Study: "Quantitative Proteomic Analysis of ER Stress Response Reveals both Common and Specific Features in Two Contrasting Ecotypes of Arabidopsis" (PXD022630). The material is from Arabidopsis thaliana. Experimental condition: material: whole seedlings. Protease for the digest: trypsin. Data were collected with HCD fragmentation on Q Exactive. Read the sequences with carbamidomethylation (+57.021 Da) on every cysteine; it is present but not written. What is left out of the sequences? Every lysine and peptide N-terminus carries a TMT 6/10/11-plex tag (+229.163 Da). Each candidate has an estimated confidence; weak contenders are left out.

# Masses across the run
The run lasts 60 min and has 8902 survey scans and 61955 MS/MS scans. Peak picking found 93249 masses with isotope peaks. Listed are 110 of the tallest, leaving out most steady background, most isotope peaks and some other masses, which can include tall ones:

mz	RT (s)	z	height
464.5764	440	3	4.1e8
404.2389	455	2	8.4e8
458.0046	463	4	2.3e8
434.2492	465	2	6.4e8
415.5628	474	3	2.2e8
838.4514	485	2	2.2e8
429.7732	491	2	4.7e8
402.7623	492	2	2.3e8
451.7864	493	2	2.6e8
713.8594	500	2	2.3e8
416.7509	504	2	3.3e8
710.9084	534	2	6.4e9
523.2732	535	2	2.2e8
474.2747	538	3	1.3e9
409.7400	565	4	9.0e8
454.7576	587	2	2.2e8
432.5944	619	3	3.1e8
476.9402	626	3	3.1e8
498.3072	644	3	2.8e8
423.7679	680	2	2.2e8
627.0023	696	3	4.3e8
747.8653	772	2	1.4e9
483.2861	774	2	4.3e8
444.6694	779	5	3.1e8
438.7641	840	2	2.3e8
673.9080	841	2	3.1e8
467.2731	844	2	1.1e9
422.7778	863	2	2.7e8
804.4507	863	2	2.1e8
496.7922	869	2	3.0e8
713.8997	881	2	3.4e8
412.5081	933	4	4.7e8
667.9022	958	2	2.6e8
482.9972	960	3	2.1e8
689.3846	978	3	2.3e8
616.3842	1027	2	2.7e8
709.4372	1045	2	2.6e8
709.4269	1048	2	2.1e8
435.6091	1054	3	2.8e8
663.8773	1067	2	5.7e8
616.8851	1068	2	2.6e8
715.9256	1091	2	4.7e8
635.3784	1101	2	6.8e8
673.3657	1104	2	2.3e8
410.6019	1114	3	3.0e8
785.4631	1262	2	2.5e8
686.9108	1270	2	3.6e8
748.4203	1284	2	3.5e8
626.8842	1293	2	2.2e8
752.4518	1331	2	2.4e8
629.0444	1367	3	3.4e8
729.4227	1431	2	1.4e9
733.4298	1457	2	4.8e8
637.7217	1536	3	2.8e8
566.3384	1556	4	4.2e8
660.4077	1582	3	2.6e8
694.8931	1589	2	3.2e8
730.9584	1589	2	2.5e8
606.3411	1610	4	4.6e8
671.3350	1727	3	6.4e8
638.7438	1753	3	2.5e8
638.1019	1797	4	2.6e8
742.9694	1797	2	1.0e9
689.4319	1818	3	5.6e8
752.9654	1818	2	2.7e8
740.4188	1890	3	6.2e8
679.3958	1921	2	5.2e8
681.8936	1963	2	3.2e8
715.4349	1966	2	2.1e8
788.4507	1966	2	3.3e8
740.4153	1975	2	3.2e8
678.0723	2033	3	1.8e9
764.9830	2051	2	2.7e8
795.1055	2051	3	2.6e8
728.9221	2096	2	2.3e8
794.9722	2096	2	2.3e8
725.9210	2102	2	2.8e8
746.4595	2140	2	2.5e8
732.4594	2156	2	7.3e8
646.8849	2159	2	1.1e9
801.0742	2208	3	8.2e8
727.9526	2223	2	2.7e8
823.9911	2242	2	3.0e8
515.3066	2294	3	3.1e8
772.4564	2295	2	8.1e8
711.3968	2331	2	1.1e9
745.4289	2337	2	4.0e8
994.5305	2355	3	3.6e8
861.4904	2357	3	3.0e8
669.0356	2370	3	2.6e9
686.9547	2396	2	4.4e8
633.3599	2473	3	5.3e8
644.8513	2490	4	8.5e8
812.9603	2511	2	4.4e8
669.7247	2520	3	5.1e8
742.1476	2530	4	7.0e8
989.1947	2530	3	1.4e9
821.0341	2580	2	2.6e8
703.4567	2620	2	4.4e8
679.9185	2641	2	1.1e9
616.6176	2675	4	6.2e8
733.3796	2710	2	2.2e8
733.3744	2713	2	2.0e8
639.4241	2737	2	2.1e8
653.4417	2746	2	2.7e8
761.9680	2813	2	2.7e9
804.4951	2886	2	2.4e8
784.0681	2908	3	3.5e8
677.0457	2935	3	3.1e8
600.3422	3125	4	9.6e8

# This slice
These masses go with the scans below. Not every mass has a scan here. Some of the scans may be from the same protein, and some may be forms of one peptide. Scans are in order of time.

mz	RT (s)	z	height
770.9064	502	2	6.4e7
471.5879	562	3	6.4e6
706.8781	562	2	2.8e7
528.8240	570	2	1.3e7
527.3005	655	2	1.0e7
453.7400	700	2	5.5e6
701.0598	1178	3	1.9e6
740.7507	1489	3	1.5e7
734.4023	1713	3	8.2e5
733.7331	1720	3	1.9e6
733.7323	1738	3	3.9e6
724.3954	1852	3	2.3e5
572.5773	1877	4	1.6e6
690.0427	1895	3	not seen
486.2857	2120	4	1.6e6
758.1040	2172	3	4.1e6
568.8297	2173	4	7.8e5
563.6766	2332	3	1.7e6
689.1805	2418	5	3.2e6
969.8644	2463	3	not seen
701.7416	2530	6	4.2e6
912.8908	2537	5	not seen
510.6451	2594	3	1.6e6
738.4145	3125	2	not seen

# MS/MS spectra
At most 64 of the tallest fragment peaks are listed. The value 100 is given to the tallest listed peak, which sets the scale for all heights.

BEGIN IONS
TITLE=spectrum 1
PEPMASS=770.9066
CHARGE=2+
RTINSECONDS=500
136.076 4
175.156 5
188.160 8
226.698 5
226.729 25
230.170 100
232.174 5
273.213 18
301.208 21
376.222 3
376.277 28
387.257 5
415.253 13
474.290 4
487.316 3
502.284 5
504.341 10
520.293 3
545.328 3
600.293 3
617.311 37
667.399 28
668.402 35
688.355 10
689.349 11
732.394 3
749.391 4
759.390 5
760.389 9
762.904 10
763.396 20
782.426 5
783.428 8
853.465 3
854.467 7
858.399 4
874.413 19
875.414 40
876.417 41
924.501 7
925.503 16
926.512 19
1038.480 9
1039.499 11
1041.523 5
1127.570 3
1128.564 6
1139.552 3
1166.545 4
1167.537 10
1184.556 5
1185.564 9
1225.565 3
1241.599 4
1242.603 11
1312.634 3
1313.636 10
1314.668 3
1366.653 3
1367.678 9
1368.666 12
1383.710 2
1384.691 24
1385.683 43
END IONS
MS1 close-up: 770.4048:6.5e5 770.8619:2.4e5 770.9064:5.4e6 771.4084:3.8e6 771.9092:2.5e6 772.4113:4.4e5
Peak annotations: {"136.076": "imm Y", "230.170": "whole tag", "273.213": "a1", "301.208": "b1", "376.277": "y1", "387.257": "a2", "415.253": "b2", "474.290": "a3", "502.284": "b3", "504.341": "y2", "617.311": "b4", "667.399": "y3", "688.355": "b5", "759.390": "b6", "782.426": "y4", "853.465": "y5", "874.413": "b7", "924.501": "y6"}
Leading candidate: ANSDAADYQK 0.90
From: Small ribosomal subunit protein eS6z (RPS6A, O48549) (or a close relative)

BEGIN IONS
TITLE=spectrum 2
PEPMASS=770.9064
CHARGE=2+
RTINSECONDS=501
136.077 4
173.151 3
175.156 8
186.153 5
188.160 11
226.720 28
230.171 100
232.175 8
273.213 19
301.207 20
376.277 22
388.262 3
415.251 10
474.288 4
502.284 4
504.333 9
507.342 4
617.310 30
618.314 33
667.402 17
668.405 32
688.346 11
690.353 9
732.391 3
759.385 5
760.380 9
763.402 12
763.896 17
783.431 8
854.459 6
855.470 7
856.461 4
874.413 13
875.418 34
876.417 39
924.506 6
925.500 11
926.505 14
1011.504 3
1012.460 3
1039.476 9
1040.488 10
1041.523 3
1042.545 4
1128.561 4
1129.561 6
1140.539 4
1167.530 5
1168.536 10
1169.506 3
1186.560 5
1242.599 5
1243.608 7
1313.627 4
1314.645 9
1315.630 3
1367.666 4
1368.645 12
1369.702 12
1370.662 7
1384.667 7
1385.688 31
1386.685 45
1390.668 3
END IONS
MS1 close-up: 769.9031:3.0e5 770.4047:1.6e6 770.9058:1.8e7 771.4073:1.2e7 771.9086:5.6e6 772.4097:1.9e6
The same precursor as scan 1 and at about the same time. The peaks in common include that scan's b4, b5, b6, b7, y1, y2, y3 and y6.
Peak annotations: {"136.077": "imm Y", "230.171": "whole tag", "273.213": "a1", "301.207": "b1", "376.277": "y1", "415.251": "b2", "474.288": "a3", "502.284": "b3", "504.333": "y2", "617.310": "b4", "667.402": "y3", "688.346": "b5", "759.385": "b6", "874.413": "b7", "924.506": "y6"}
Leading candidate: ANSDAADYQK 0.90
From: Small ribosomal subunit protein eS6z (RPS6A, O48549) (or a close relative)

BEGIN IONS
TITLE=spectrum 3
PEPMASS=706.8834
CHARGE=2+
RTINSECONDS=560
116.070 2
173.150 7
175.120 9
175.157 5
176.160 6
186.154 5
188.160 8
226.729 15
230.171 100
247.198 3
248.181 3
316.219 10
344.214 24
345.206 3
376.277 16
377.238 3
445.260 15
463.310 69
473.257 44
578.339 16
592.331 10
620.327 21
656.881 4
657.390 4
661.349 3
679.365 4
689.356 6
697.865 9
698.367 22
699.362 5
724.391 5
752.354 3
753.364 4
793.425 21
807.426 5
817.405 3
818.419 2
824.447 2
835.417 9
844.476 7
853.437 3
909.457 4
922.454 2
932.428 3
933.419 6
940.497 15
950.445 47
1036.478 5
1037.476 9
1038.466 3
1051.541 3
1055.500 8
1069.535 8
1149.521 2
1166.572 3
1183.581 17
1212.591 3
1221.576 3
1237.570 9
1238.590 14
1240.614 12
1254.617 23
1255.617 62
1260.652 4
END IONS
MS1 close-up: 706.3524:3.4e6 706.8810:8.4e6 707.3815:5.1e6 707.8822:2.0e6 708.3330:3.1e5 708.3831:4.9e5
Peak annotations: {"230.171": "whole tag", "316.219": "a1", "344.214": "b1", "376.277": "y1", "445.260": "a2", "463.310": "y2", "473.257": "b2", "578.339": "y3", "592.331": "a3", "620.327": "b3", "697.865": "prec-H2O(2+)", "698.367": "prec-NH3(2+)", "793.425": "y5", "807.426": "a5", "817.405": "b5-H2O", "818.419": "b5-H2O+i", "835.417": "b5", "922.454": "a6", "932.428": "b6-H2O", "933.419": "b6-NH3", "940.497": "y6", "950.445": "b6", "1037.476": "b7", "1038.466": "b7+i", "1069.535": "y7"}
Leading candidate: NEFSQDSK 0.99
From: Rhodanese-like domain-containing protein 9, chloroplastic (STR9, O48529)

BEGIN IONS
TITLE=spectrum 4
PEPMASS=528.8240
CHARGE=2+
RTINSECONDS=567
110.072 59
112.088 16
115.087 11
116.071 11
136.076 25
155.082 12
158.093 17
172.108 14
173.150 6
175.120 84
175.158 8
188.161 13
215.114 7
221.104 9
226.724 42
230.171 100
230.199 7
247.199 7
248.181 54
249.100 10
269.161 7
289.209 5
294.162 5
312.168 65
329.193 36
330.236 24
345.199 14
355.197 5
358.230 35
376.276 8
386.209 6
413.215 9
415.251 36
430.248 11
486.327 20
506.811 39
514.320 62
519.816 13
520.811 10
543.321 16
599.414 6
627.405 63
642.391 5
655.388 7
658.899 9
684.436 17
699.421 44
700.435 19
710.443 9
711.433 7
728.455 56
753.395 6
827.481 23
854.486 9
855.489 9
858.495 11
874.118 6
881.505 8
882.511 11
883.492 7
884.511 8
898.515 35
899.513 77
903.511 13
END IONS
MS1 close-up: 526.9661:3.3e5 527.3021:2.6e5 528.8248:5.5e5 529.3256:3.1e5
Peak annotations: {"112.088": "imm R-NH3", "155.082": "int PG", "158.093": "y1-NH3", "175.120": "y1", "215.114": "y2-NH3", "230.171": "whole tag", "312.168": "y3-NH3", "329.193": "y3", "330.236": "a1", "358.230": "b1", "413.215": "y4-NH3", "415.251": "b2", "430.248": "y4", "486.327": "a3", "514.320": "b3", "519.816": "prec-H2O(2+)", "543.321": "y5", "599.414": "a4", "627.405": "b4", "642.391": "y6", "699.421": "y7", "700.435": "y7+i", "710.443": "b5-H2O", "711.433": "b5-NH3", "728.455": "b5", "882.511": "b7"}
Leading candidate: QGVLTPGR 0.90
From: Small ribosomal subunit protein eS6z (RPS6A, O48549) (or a close relative)

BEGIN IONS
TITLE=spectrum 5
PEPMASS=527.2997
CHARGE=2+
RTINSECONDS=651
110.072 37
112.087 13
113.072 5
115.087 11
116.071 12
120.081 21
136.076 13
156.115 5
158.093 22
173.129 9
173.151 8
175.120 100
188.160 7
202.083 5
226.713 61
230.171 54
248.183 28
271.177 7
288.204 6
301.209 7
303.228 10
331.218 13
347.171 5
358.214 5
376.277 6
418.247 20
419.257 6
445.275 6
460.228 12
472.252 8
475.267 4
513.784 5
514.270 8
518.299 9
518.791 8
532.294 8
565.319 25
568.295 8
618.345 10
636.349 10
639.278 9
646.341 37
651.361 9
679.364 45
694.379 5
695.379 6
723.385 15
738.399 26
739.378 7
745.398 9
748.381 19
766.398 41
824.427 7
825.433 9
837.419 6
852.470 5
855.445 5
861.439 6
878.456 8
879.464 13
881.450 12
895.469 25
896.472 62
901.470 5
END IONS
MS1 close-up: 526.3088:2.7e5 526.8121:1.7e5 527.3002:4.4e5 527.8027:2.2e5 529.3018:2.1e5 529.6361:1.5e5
Peak annotations: {"112.087": "imm R-NH3", "120.081": "imm F", "158.093": "y1-NH3", "175.120": "y1", "202.083": "int NS", "230.171": "whole tag", "271.177": "y2-NH3", "288.204": "y2", "303.228": "a1", "331.218": "b1", "358.214": "y3-NH3", "418.247": "b2", "419.257": "b2+i", "472.252": "y4-NH3", "518.299": "prec-H2O(2+)", "518.791": "prec-NH3(2+)", "565.319": "b3", "618.345": "y5-H2O", "636.349": "y5", "651.361": "a4", "679.364": "b4", "723.385": "y6", "738.399": "a5", "748.381": "b5-H2O", "766.398": "b5"}
Leading candidate: TSFNSIR 0.90
From: Ribosome-recycling factor, chloroplastic (RRF, Q9M1X0)

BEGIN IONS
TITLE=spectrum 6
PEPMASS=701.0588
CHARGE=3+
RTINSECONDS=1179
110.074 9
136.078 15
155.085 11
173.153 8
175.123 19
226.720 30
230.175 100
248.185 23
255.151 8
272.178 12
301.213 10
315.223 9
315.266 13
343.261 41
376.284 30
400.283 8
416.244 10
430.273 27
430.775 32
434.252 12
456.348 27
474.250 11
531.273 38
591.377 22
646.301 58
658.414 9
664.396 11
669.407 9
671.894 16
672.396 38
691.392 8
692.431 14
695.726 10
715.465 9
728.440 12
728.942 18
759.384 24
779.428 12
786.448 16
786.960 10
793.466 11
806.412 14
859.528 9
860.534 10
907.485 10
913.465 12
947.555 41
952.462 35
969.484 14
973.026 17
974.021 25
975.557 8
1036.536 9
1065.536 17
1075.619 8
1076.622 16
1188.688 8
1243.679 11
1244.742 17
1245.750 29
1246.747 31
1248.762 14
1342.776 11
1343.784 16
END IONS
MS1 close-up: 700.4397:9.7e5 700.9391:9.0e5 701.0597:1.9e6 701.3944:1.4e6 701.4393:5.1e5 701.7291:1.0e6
Peak annotations: {"175.123": "y1", "230.175": "whole tag", "255.151": "y2-NH3", "272.178": "y2", "315.223": "y3(2+)", "416.244": "b2", "430.273": "y5(2+)", "531.273": "b3", "646.301": "b4", "671.894": "y10(2+)", "728.440": "y11(2+)", "728.942": "y11(2+)+i", "759.384": "b5", "859.528": "y5", "860.534": "y5+i", "913.465": "b7", "1075.619": "y7", "1188.688": "y8", "1342.776": "y10", "1343.784": "y10+i"}
Leading candidate: GEN[+0.9840]DLPGLTDTEKPR 0.99
From: Small ribosomal subunit protein eS6z (RPS6A, O48549)

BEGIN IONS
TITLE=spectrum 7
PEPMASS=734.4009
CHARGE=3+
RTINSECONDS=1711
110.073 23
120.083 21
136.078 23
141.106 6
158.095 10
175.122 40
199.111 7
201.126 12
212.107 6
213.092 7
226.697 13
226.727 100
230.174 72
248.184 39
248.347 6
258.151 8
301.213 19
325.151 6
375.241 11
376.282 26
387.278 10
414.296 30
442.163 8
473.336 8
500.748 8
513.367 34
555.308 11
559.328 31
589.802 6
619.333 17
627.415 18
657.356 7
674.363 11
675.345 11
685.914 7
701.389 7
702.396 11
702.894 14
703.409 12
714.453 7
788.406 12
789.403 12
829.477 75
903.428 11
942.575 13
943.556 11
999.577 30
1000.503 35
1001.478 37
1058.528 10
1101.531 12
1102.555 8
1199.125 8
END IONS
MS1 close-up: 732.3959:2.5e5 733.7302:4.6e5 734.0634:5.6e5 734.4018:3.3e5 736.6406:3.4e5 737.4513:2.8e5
Peak annotations: {"158.095": "y1-NH3", "175.122": "y1", "199.111": "int TP", "201.126": "int VT", "213.092": "int PN[+0.9840]", "230.174": "whole tag", "258.151": "int GVT", "301.213": "b1", "387.278": "y3", "414.296": "b2", "442.163": "int PN[+0.9840]ND", "500.748": "y9(2+)", "513.367": "b3", "559.328": "y5", "627.415": "b4", "674.363": "y6", "714.453": "b5", "788.406": "y7", "789.403": "y7+i", "829.477": "b6", "903.428": "y8", "942.575": "b7", "999.577": "b8", "1000.503": "y9", "1101.531": "y10"}
Leading candidate: AIVNSDLGVTPN[+0.9840]NDGDVIR at M+2 0.60 or AIVNSDLGVTPNN[+0.9840]DGDVIR at M+2 0.30
From: Ribosome-recycling factor, chloroplastic (RRF, Q9M1X0)

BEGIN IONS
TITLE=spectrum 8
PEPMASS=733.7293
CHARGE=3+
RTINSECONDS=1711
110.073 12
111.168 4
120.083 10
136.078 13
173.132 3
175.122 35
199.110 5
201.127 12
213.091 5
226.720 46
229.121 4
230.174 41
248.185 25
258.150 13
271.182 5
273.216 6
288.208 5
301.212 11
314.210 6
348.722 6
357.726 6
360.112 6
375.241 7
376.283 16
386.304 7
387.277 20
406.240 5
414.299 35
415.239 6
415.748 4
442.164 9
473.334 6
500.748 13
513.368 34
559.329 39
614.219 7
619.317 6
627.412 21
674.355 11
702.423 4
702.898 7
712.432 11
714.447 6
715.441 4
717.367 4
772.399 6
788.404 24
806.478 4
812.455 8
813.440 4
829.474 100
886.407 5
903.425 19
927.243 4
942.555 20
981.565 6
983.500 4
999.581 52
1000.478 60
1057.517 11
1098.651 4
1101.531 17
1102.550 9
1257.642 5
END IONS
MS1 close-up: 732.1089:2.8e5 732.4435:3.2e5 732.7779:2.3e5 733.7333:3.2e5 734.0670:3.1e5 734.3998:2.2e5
Peak annotations: {"173.132": "int VT-CO", "175.122": "y1", "199.110": "int TP", "201.127": "int VT", "213.091": "int PN[+0.9840]", "229.121": "int DL", "230.174": "whole tag", "258.150": "int GVT", "271.182": "y2-NH3", "273.216": "a1", "288.208": "y2", "301.212": "b1", "386.304": "a2", "387.277": "y3", "414.299": "b2", "442.164": "int PN[+0.9840]ND", "500.748": "y9(2+)", "513.368": "b3", "559.329": "y5", "614.219": "int PN[+0.9840]NDGD", "627.412": "b4", "674.355": "y6", "714.447": "b5", "715.441": "b5+i", "788.404": "y7", "812.455": "b6-NH3", "829.474": "b6", "886.407": "y8-NH3", "903.425": "y8", "942.555": "b7", "981.565": "b8-H2O", "999.581": "b8", "1000.478": "y9", "1098.651": "b9", "1101.531": "y10", "1102.550": "y10+i", "1257.642": "y12"}
Leading candidate: AIVNSDLGVTPN[+0.9840]NDGDVIR 0.95
From: Ribosome-recycling factor, chloroplastic (RRF, Q9M1X0)

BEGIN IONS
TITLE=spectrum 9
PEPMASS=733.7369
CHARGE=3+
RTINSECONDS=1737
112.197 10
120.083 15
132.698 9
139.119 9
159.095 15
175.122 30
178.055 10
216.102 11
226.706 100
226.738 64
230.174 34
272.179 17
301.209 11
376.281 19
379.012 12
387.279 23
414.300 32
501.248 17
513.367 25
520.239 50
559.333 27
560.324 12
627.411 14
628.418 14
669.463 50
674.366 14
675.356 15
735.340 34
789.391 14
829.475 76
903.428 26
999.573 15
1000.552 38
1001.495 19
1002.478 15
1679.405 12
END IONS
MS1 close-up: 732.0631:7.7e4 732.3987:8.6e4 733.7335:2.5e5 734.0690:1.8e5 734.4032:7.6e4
The same precursor as scan 8 and at about the same time. A modification may sit on another residue here, which would move the fragments between the two sites. Shared peaks include that scan's b4, b6, b8, y1, y3, y5, y6 and y8.
Peak annotations: {"175.122": "y1", "230.174": "whole tag", "301.209": "b1", "387.279": "y3", "414.300": "b2", "513.367": "b3", "559.333": "y5", "627.411": "b4", "674.366": "y6", "789.391": "y7", "829.475": "b6", "903.428": "y8", "999.573": "b8"}
Leading candidate: AIVNSDLGVTPNN[+0.9840]DGDVIR 0.65 or AIVNSDLGVTPNNDGDVIR at M+1 0.20
From: Ribosome-recycling factor, chloroplastic (RRF, Q9M1X0)

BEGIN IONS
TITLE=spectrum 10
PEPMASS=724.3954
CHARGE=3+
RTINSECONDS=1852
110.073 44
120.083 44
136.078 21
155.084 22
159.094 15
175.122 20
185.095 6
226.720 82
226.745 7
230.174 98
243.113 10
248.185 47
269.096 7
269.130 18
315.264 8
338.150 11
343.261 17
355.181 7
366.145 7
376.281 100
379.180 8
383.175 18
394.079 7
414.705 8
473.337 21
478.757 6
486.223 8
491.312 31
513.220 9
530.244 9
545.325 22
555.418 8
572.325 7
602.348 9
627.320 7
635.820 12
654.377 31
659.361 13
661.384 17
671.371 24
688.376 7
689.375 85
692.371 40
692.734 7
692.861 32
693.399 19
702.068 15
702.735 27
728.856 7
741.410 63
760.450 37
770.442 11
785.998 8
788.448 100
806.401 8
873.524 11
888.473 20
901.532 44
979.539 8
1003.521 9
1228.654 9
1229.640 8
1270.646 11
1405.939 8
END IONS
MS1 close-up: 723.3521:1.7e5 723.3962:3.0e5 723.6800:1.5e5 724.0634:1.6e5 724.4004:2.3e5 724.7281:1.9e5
Peak annotations: {"120.083": "imm F", "136.078": "imm Y", "155.084": "int PG", "230.174": "whole tag", "269.130": "int PGN", "315.264": "a1", "343.261": "b1", "376.281": "y1", "383.175": "int PGNN", "491.312": "y2", "530.244": "int PGNNF", "545.325": "b3", "602.348": "b4", "627.320": "y9-NH3(2+)", "635.820": "y9(2+)", "654.377": "y3", "661.384": "a5", "671.371": "b5-H2O", "689.375": "b5", "692.371": "y10(2+)", "692.861": "y10(2+)+i", "741.410": "y4", "760.450": "a6", "770.442": "b6-H2O", "788.448": "b6", "888.473": "y5", "901.532": "b7", "1270.646": "y9"}
Leading candidate: LSDGSVIPGNNFSYDK 0.99
From: 1,4-alpha-glucan-branching enzyme 2-2, chloroplastic/amyloplastic (SBE2.2, Q9LZS3)

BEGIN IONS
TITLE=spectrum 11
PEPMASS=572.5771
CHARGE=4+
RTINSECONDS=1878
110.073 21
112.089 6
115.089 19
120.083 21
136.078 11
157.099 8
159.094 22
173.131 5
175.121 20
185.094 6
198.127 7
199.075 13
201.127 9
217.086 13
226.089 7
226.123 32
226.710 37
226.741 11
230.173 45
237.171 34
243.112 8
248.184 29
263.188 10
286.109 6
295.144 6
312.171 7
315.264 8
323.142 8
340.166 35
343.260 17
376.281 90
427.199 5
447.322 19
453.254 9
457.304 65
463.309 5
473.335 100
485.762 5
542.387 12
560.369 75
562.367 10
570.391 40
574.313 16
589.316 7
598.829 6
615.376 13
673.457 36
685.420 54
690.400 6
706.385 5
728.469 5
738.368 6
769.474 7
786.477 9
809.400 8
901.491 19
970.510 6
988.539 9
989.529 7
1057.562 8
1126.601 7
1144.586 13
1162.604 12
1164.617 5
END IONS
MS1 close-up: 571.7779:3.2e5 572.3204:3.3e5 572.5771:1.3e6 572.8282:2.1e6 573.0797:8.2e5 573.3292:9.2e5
Peak annotations: {"157.099": "int SP-CO", "173.131": "int IS-CO", "185.094": "int SP", "198.127": "int PQ-CO", "199.075": "int DT-H2O", "201.127": "int IS", "217.086": "int DT", "226.123": "int PQ", "230.173": "whole tag", "237.171": "y2(2+)", "243.112": "int QN", "315.264": "a1", "340.166": "int PQN", "343.260": "b1", "376.281": "y1", "427.199": "int SPQN", "453.254": "int PQNI", "457.304": "b2", "473.335": "y2", "560.369": "y3", "570.391": "b3", "673.457": "y4", "685.420": "b4", "786.477": "b5", "901.491": "b6", "970.510": "b7-H2O", "988.539": "b7", "989.529": "b7+i", "1057.562": "b8-H2O", "1144.586": "b9-H2O", "1162.604": "b9"}
Leading candidate: LNIDTDSSSPQNIISPK 0.99
From: hypothetical protein (AT9943_LOCUS13494, A0A7G2EWY9)

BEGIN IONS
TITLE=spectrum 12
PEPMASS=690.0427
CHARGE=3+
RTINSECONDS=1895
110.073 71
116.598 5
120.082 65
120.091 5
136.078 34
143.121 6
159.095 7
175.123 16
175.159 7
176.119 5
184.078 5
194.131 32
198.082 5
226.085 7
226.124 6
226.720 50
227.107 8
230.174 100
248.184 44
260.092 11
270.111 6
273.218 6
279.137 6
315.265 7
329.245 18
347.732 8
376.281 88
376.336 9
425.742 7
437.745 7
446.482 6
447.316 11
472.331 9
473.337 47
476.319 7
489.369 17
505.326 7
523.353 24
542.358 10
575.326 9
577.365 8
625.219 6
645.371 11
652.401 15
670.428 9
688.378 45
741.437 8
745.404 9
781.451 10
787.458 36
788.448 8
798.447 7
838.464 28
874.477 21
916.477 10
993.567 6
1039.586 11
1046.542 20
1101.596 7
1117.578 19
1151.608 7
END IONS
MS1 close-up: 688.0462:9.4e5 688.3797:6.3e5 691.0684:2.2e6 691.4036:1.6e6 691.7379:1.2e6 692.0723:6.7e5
Peak annotations: {"120.082": "imm F", "230.174": "whole tag", "260.092": "int SGD", "315.265": "a1", "376.281": "y1", "523.353": "y2", "652.401": "y3", "688.378": "b4", "781.451": "y4", "787.458": "b5", "788.448": "b5+i", "838.464": "y5", "874.477": "b6", "1046.542": "b8", "1117.578": "b9"}
Leading candidate: ISQ[+0.9840]EVSGDALGEEFK 0.90
From: Small ribosomal subunit protein eS6z (RPS6A, O48549) (or a close relative)

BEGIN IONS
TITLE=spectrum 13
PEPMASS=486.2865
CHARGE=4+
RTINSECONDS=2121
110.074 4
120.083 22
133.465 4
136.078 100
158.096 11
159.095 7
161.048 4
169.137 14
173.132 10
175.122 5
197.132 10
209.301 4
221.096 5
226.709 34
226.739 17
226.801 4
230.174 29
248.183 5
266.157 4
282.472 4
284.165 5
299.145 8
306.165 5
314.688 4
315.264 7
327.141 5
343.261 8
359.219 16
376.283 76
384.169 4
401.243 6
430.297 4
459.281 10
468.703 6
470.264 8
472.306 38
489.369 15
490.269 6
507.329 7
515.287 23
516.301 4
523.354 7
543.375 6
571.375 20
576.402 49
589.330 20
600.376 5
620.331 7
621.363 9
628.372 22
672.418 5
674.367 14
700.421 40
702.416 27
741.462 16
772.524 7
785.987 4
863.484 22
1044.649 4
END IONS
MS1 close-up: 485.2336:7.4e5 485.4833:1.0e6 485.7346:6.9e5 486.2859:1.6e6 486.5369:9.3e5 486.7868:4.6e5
Peak annotations: {"136.078": "imm Y", "169.137": "int PV-CO", "197.132": "int PV", "221.096": "int YG", "230.174": "whole tag", "266.157": "int SPV-H2O", "284.165": "int SPV", "299.145": "int YY-CO", "315.264": "a1", "327.141": "int YY", "343.261": "b1", "376.283": "y1", "472.306": "b2", "489.369": "y2", "543.375": "a3", "571.375": "b3", "576.402": "y3", "672.418": "a4", "700.421": "b4", "772.524": "y5", "863.484": "b5"}
Leading candidate: IEVEYYGSPVSLK 0.99
From: Ribosome-recycling factor, chloroplastic (RRF, Q9M1X0)

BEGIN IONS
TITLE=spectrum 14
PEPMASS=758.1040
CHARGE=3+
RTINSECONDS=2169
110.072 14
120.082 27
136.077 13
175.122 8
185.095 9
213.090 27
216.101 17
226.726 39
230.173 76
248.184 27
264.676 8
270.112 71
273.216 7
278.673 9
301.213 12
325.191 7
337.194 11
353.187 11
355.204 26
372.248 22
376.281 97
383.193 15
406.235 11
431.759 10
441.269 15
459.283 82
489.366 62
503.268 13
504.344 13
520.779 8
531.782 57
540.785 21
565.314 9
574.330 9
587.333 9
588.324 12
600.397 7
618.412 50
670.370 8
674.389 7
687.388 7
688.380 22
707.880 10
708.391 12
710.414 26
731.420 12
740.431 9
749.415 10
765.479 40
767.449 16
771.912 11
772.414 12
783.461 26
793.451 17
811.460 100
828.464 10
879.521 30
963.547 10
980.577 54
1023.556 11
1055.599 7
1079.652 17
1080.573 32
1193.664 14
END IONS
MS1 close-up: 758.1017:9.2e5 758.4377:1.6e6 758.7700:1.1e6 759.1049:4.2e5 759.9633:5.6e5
Peak annotations: {"120.082": "imm F", "185.095": "int SP", "213.090": "int PD", "216.101": "int TN", "230.173": "whole tag", "270.112": "int PDG", "273.216": "a1", "301.213": "b1", "353.187": "int ASPP", "372.248": "b2", "376.281": "y1", "383.193": "int PDGL", "431.759": "y5-NH3(2+)", "441.269": "b3-H2O", "459.283": "b3", "489.366": "y2", "600.397": "y3-H2O", "618.412": "y3", "674.389": "y10-NH3(2+)", "710.414": "b6", "731.420": "y11(2+)", "765.479": "y4", "783.461": "a7", "793.451": "b7-H2O", "811.460": "b7", "879.521": "y5", "963.547": "y6-NH3", "980.577": "y6", "1023.556": "b9", "1079.652": "y7", "1080.573": "b10", "1193.664": "b11"}
Leading candidate: AASPPGTPDGLVTNFEIK 0.99
From: hypothetical protein (AT9943_LOCUS13494, A0A7G2EWY9)

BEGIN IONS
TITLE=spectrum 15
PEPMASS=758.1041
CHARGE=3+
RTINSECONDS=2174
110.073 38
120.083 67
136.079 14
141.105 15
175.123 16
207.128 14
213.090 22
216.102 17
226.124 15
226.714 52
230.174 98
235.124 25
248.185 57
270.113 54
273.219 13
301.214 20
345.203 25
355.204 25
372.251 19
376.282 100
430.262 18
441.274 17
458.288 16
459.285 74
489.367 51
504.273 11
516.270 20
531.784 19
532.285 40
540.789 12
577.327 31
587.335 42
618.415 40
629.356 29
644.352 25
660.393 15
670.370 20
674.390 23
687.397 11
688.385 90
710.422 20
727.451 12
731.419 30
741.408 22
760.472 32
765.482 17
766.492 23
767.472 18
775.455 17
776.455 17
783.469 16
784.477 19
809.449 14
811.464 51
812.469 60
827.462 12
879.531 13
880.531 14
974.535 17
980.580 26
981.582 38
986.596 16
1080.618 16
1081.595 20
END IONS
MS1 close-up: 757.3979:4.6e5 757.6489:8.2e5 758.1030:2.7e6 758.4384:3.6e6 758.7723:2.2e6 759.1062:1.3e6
Same precursor as scan 14 and at about the same time. Recurring here: scan 14's b7, y1, y2, y3, y4, y5, y6 and y11(2+).
Peak annotations: {"120.083": "imm F", "230.174": "whole tag", "270.113": "int PDG", "273.219": "a1", "301.214": "b1", "372.251": "b2", "376.282": "y1", "441.274": "b3-H2O", "459.285": "b3", "489.367": "y2", "618.415": "y3", "674.390": "y10-NH3(2+)", "710.422": "b6", "731.419": "y11(2+)", "765.482": "y4", "783.469": "a7", "811.464": "b7", "879.531": "y5", "880.531": "y5+i", "980.580": "y6"}
Leading candidate: AASPPGTPDGLVTNFEIK 0.99
From: hypothetical protein (AT9943_LOCUS13494, A0A7G2EWY9)

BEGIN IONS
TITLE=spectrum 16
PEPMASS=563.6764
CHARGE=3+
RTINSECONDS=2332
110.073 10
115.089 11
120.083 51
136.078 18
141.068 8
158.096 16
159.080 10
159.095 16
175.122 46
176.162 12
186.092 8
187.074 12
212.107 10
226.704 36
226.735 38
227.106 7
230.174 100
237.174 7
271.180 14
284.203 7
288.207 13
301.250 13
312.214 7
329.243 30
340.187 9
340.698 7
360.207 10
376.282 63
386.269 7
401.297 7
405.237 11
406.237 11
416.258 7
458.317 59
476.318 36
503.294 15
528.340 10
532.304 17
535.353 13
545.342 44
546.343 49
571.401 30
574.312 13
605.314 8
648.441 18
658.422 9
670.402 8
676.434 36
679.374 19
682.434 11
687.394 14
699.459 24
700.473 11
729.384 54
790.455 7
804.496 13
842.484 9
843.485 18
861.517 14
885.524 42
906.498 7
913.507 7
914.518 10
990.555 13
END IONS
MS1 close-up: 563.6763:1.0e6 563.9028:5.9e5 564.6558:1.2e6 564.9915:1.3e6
Peak annotations: {"120.083": "imm F", "158.096": "y1-NH3", "159.080": "int GE-CO", "175.122": "y1", "186.092": "int QG", "187.074": "int GE", "230.174": "whole tag", "271.180": "y2-NH3", "284.203": "int LGI", "288.207": "y2", "301.250": "a1", "329.243": "b1", "401.297": "y3", "405.237": "y11(3+)", "458.317": "y4", "476.318": "b2", "535.353": "a3", "545.342": "b3-H2O", "571.401": "y5", "648.441": "a4", "658.422": "b4-H2O", "676.434": "b4", "682.434": "y6-NH3", "699.459": "y6", "700.473": "y6+i", "804.496": "b5", "861.517": "b6", "885.524": "y8", "990.555": "b7"}
Leading candidate: VFSLQGEQLGIIR 0.99
From: Regulatory-associated protein of TOR 1 (RAPTOR1, Q93YQ1)

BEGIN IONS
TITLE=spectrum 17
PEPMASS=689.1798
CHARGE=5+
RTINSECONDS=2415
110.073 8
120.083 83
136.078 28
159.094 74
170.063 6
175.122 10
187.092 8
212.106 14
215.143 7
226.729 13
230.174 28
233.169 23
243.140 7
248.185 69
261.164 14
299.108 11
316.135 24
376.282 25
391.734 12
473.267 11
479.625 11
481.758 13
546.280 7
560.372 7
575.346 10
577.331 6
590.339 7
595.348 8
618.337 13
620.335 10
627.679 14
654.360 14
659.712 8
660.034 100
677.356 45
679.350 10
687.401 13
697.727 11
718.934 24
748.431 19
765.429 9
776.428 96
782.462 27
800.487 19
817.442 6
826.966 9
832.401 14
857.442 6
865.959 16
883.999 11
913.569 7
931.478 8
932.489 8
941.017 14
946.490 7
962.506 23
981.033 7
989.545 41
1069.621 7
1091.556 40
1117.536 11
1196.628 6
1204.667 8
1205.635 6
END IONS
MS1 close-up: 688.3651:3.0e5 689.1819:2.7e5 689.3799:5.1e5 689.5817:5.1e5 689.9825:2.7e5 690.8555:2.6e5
Peak annotations: {"110.073": "imm H", "120.083": "imm F", "159.094": "imm W", "230.174": "whole tag", "376.282": "y1", "473.267": "b2", "620.335": "b3", "677.356": "b4", "748.431": "a5", "776.428": "b5", "962.506": "b6", "1091.556": "b7"}
Leading candidate: NEFGVWEIFLPNNTDGSPAIPHGSRVK at M+2 0.55 or NEFGVWEIFLPN[+0.9840]NTDGSPAIPHGSRVK at M+1 0.15 or NEFGVWEIFLPNN[+0.9840]TDGSPAIPHGSRVK at M+1 0.15
From: 1,4-alpha-glucan-branching enzyme 2-2, chloroplastic/amyloplastic (SBE2.2, Q9LZS3)

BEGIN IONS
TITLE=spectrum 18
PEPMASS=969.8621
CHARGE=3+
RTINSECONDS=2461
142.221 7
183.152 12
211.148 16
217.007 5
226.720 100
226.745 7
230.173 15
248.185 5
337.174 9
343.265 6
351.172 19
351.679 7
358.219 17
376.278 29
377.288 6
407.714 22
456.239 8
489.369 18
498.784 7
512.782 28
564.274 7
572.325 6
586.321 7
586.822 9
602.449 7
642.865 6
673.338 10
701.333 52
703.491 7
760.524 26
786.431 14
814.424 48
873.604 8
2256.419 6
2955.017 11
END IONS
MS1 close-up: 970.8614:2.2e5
Peak annotations: {"183.152": "int IP-CO", "211.148": "int IP", "230.173": "whole tag", "351.172": "b4(2+)", "351.679": "b4(2+)+i", "358.219": "int PLF", "376.278": "y1", "377.288": "y1+i", "407.714": "b5(2+)", "456.239": "b6(2+)", "489.369": "y2", "512.782": "b7(2+)", "564.274": "b3", "586.321": "b8(2+)", "586.822": "b8(2+)+i", "602.449": "y3", "642.865": "b9(2+)", "673.338": "a4", "701.333": "b4", "703.491": "y4", "760.524": "y5", "786.431": "a5", "814.424": "b5", "873.604": "y6"}
Leading candidate: SCSHIPLFIYNEDNDIGTIIK 0.99
From: Rhodanese-like domain-containing protein 9, chloroplastic (STR9, O48529)

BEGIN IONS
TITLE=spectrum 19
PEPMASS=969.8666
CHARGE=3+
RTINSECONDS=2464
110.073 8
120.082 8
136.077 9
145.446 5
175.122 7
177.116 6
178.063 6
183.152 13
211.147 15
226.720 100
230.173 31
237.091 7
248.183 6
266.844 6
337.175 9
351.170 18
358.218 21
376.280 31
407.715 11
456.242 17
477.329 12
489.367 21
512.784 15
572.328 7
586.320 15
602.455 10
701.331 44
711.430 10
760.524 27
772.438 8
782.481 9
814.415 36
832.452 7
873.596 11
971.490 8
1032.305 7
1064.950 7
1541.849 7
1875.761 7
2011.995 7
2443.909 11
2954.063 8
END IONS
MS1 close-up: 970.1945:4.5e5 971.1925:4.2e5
Same precursor as scan 18 and at about the same time. Shared peaks include that scan's b6(2+), b7(2+), b8(2+), y1, y2, y3, y5 and y6.
Peak annotations: {"110.073": "imm H", "120.082": "imm F", "136.077": "imm Y", "183.152": "int IP-CO", "211.147": "int IP", "230.173": "whole tag", "351.170": "b4(2+)", "358.218": "int PLF", "376.280": "y1", "407.715": "b5(2+)", "456.242": "b6(2+)", "489.367": "y2", "512.784": "b7(2+)", "586.320": "b8(2+)", "602.455": "y3", "701.331": "b4", "760.524": "y5", "814.415": "b5", "873.596": "y6"}
Leading candidate: SCSHIPLFIYNEDNDIGTIIK 0.99
From: Rhodanese-like domain-containing protein 9, chloroplastic (STR9, O48529)

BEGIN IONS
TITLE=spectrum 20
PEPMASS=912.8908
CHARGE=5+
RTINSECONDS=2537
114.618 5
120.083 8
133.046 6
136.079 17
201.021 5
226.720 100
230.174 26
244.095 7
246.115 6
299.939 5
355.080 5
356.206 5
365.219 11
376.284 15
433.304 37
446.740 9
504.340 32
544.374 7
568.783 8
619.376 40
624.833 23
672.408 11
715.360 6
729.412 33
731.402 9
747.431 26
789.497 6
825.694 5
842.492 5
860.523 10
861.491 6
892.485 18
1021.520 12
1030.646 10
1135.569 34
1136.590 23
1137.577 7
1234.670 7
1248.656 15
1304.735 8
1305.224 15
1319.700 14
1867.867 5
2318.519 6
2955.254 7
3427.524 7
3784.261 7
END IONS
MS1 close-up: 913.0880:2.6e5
Peak annotations: {"120.083": "imm F", "133.046": "imm C(cam)", "136.079": "imm Y", "230.174": "whole tag", "244.095": "int EN", "246.115": "int TSG", "376.284": "y1", "433.304": "y2", "504.340": "y3", "544.374": "int SVK", "619.376": "y4", "729.412": "b5", "747.431": "y5", "860.523": "y6", "892.485": "b6", "1021.520": "b7", "1135.569": "b8", "1136.590": "b8+i", "1137.577": "b8+2i", "1234.670": "y10", "1248.656": "b9", "1304.735": "b20(2+)", "1305.224": "b20(2+)+i", "1319.700": "b10"}
Leading candidate: LEEAGYENIACVTSGLQSVKPGTFESVGSTELQN[+0.9840]AGK at M+1 0.90
From: Rhodanese-like domain-containing protein 9, chloroplastic (STR9, O48529)

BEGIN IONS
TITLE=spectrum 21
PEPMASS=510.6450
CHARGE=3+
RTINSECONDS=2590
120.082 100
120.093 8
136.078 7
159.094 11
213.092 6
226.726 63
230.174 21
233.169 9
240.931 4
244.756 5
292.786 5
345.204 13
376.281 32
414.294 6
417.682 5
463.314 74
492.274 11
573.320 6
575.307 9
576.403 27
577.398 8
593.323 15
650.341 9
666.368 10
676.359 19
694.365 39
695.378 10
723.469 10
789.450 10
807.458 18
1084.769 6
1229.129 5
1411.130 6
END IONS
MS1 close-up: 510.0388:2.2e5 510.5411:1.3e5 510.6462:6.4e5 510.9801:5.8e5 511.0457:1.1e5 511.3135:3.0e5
Peak annotations: {"120.082": "imm F", "230.174": "whole tag", "345.204": "b1", "376.281": "y1", "463.314": "y2", "492.274": "b2", "575.307": "b3-H2O", "576.403": "y3", "577.398": "y3+i", "593.323": "b3", "666.368": "a4", "676.359": "b4-H2O", "694.365": "b4", "695.378": "b4+i", "723.469": "y4", "789.450": "b5-H2O", "807.458": "b5"}
Leading candidate: DFTTLFLSK 0.99
From: DUF7081 domain-containing protein (At3g22520, A0A5S9XF08)

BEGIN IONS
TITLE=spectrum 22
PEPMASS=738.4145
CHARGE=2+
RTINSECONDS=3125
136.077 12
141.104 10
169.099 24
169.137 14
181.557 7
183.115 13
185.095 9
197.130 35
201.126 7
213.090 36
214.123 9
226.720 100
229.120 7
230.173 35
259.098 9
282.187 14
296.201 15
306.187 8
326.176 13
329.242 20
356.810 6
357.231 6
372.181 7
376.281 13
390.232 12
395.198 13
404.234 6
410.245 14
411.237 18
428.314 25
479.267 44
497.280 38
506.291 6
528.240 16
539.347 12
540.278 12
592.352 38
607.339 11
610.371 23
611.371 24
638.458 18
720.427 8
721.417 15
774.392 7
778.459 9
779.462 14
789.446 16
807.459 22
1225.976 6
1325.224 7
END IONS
Peak annotations: nothing assigned
Leading candidate: unassigned

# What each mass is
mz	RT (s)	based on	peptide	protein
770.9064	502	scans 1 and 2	ANSDAADYQK	RPS6A (or a close relative)
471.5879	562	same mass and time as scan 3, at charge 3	NEFSQDSK	STR9
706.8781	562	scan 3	NEFSQDSK	STR9
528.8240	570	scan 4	QGVLTPGR	RPS6A (or a close relative)
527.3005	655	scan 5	TSFNSIR	RRF
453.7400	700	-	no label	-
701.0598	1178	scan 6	GEN[+0.9840]DLPGLTDTEKPR	RPS6A
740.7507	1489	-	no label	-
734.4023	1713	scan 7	AIVNSDLGVTPN[+0.9840]NDGDVIR at M+2 (uncertain)	RRF
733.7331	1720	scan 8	AIVNSDLGVTPN[+0.9840]NDGDVIR	RRF
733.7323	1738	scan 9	AIVNSDLGVTPNN[+0.9840]DGDVIR (uncertain)	RRF
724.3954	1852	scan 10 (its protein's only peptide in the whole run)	LSDGSVIPGNNFSYDK	SBE2.2 (rests on one peptide)
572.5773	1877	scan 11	LNIDTDSSSPQNIISPK	hypothetical protein (A0A7G2EWY9)
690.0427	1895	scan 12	ISQ[+0.9840]EVSGDALGEEFK	RPS6A (or a close relative)
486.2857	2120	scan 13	IEVEYYGSPVSLK	RRF
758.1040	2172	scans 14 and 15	AASPPGTPDGLVTNFEIK	hypothetical protein (A0A7G2EWY9)
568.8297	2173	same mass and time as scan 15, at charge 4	AASPPGTPDGLVTNFEIK	hypothetical protein (A0A7G2EWY9)
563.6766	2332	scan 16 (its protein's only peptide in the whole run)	VFSLQGEQLGIIR	RAPTOR1 (rests on one peptide)
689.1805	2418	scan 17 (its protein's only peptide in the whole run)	NEFGVWEIFLPNNTDGSPAIPHGSRVK at M+2 (uncertain)	SBE2.2 (rests on one peptide)
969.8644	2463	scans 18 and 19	SCSHIPLFIYNEDNDIGTIIK	STR9
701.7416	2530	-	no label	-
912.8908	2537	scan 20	LEEAGYENIACVTSGLQSVKPGTFESVGSTELQN[+0.9840]AGK at M+1	STR9
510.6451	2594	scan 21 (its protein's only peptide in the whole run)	DFTTLFLSK	DUF7081 domain-containing protein (A0A5S9XF08) (rests on one peptide)
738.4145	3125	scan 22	no label	-

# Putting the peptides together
- Scans 1, 2, 4, 6 and 12: 4 peptides of Small ribosomal subunit protein eS6z (RPS6A, O48549). These scans cover residues 32-46, 65-72, 119-133 and 206-215 of its 250 residues. 3 of the peptides could also come from a close relative.
- Scans 3, 18, 19 and 20: 3 peptides of Rhodanese-like domain-containing protein 9, chloroplastic (STR9, O48529). These scans cover residues 84-104, 133-140 and 158-194 of its 234 residues.
- Scans 5, 7, 8, 9 and 13: 3 peptides of Ribosome-recycling factor, chloroplastic (RRF, Q9M1X0). These scans cover residues 112-118, 130-142 and 171-189 of its 275 residues.
- Scans 10 and 17: 2 peptides of 1,4-alpha-glucan-branching enzyme 2-2, chloroplastic/amyloplastic (SBE2.2, Q9LZS3). These scans cover residues 210-236 and 651-666 of its 805 residues.
- Scans 11, 14 and 15: 2 peptides of hypothetical protein (AT9943_LOCUS13494, A0A7G2EWY9). These scans cover residues 426-442 and 762-779 of its 880 residues.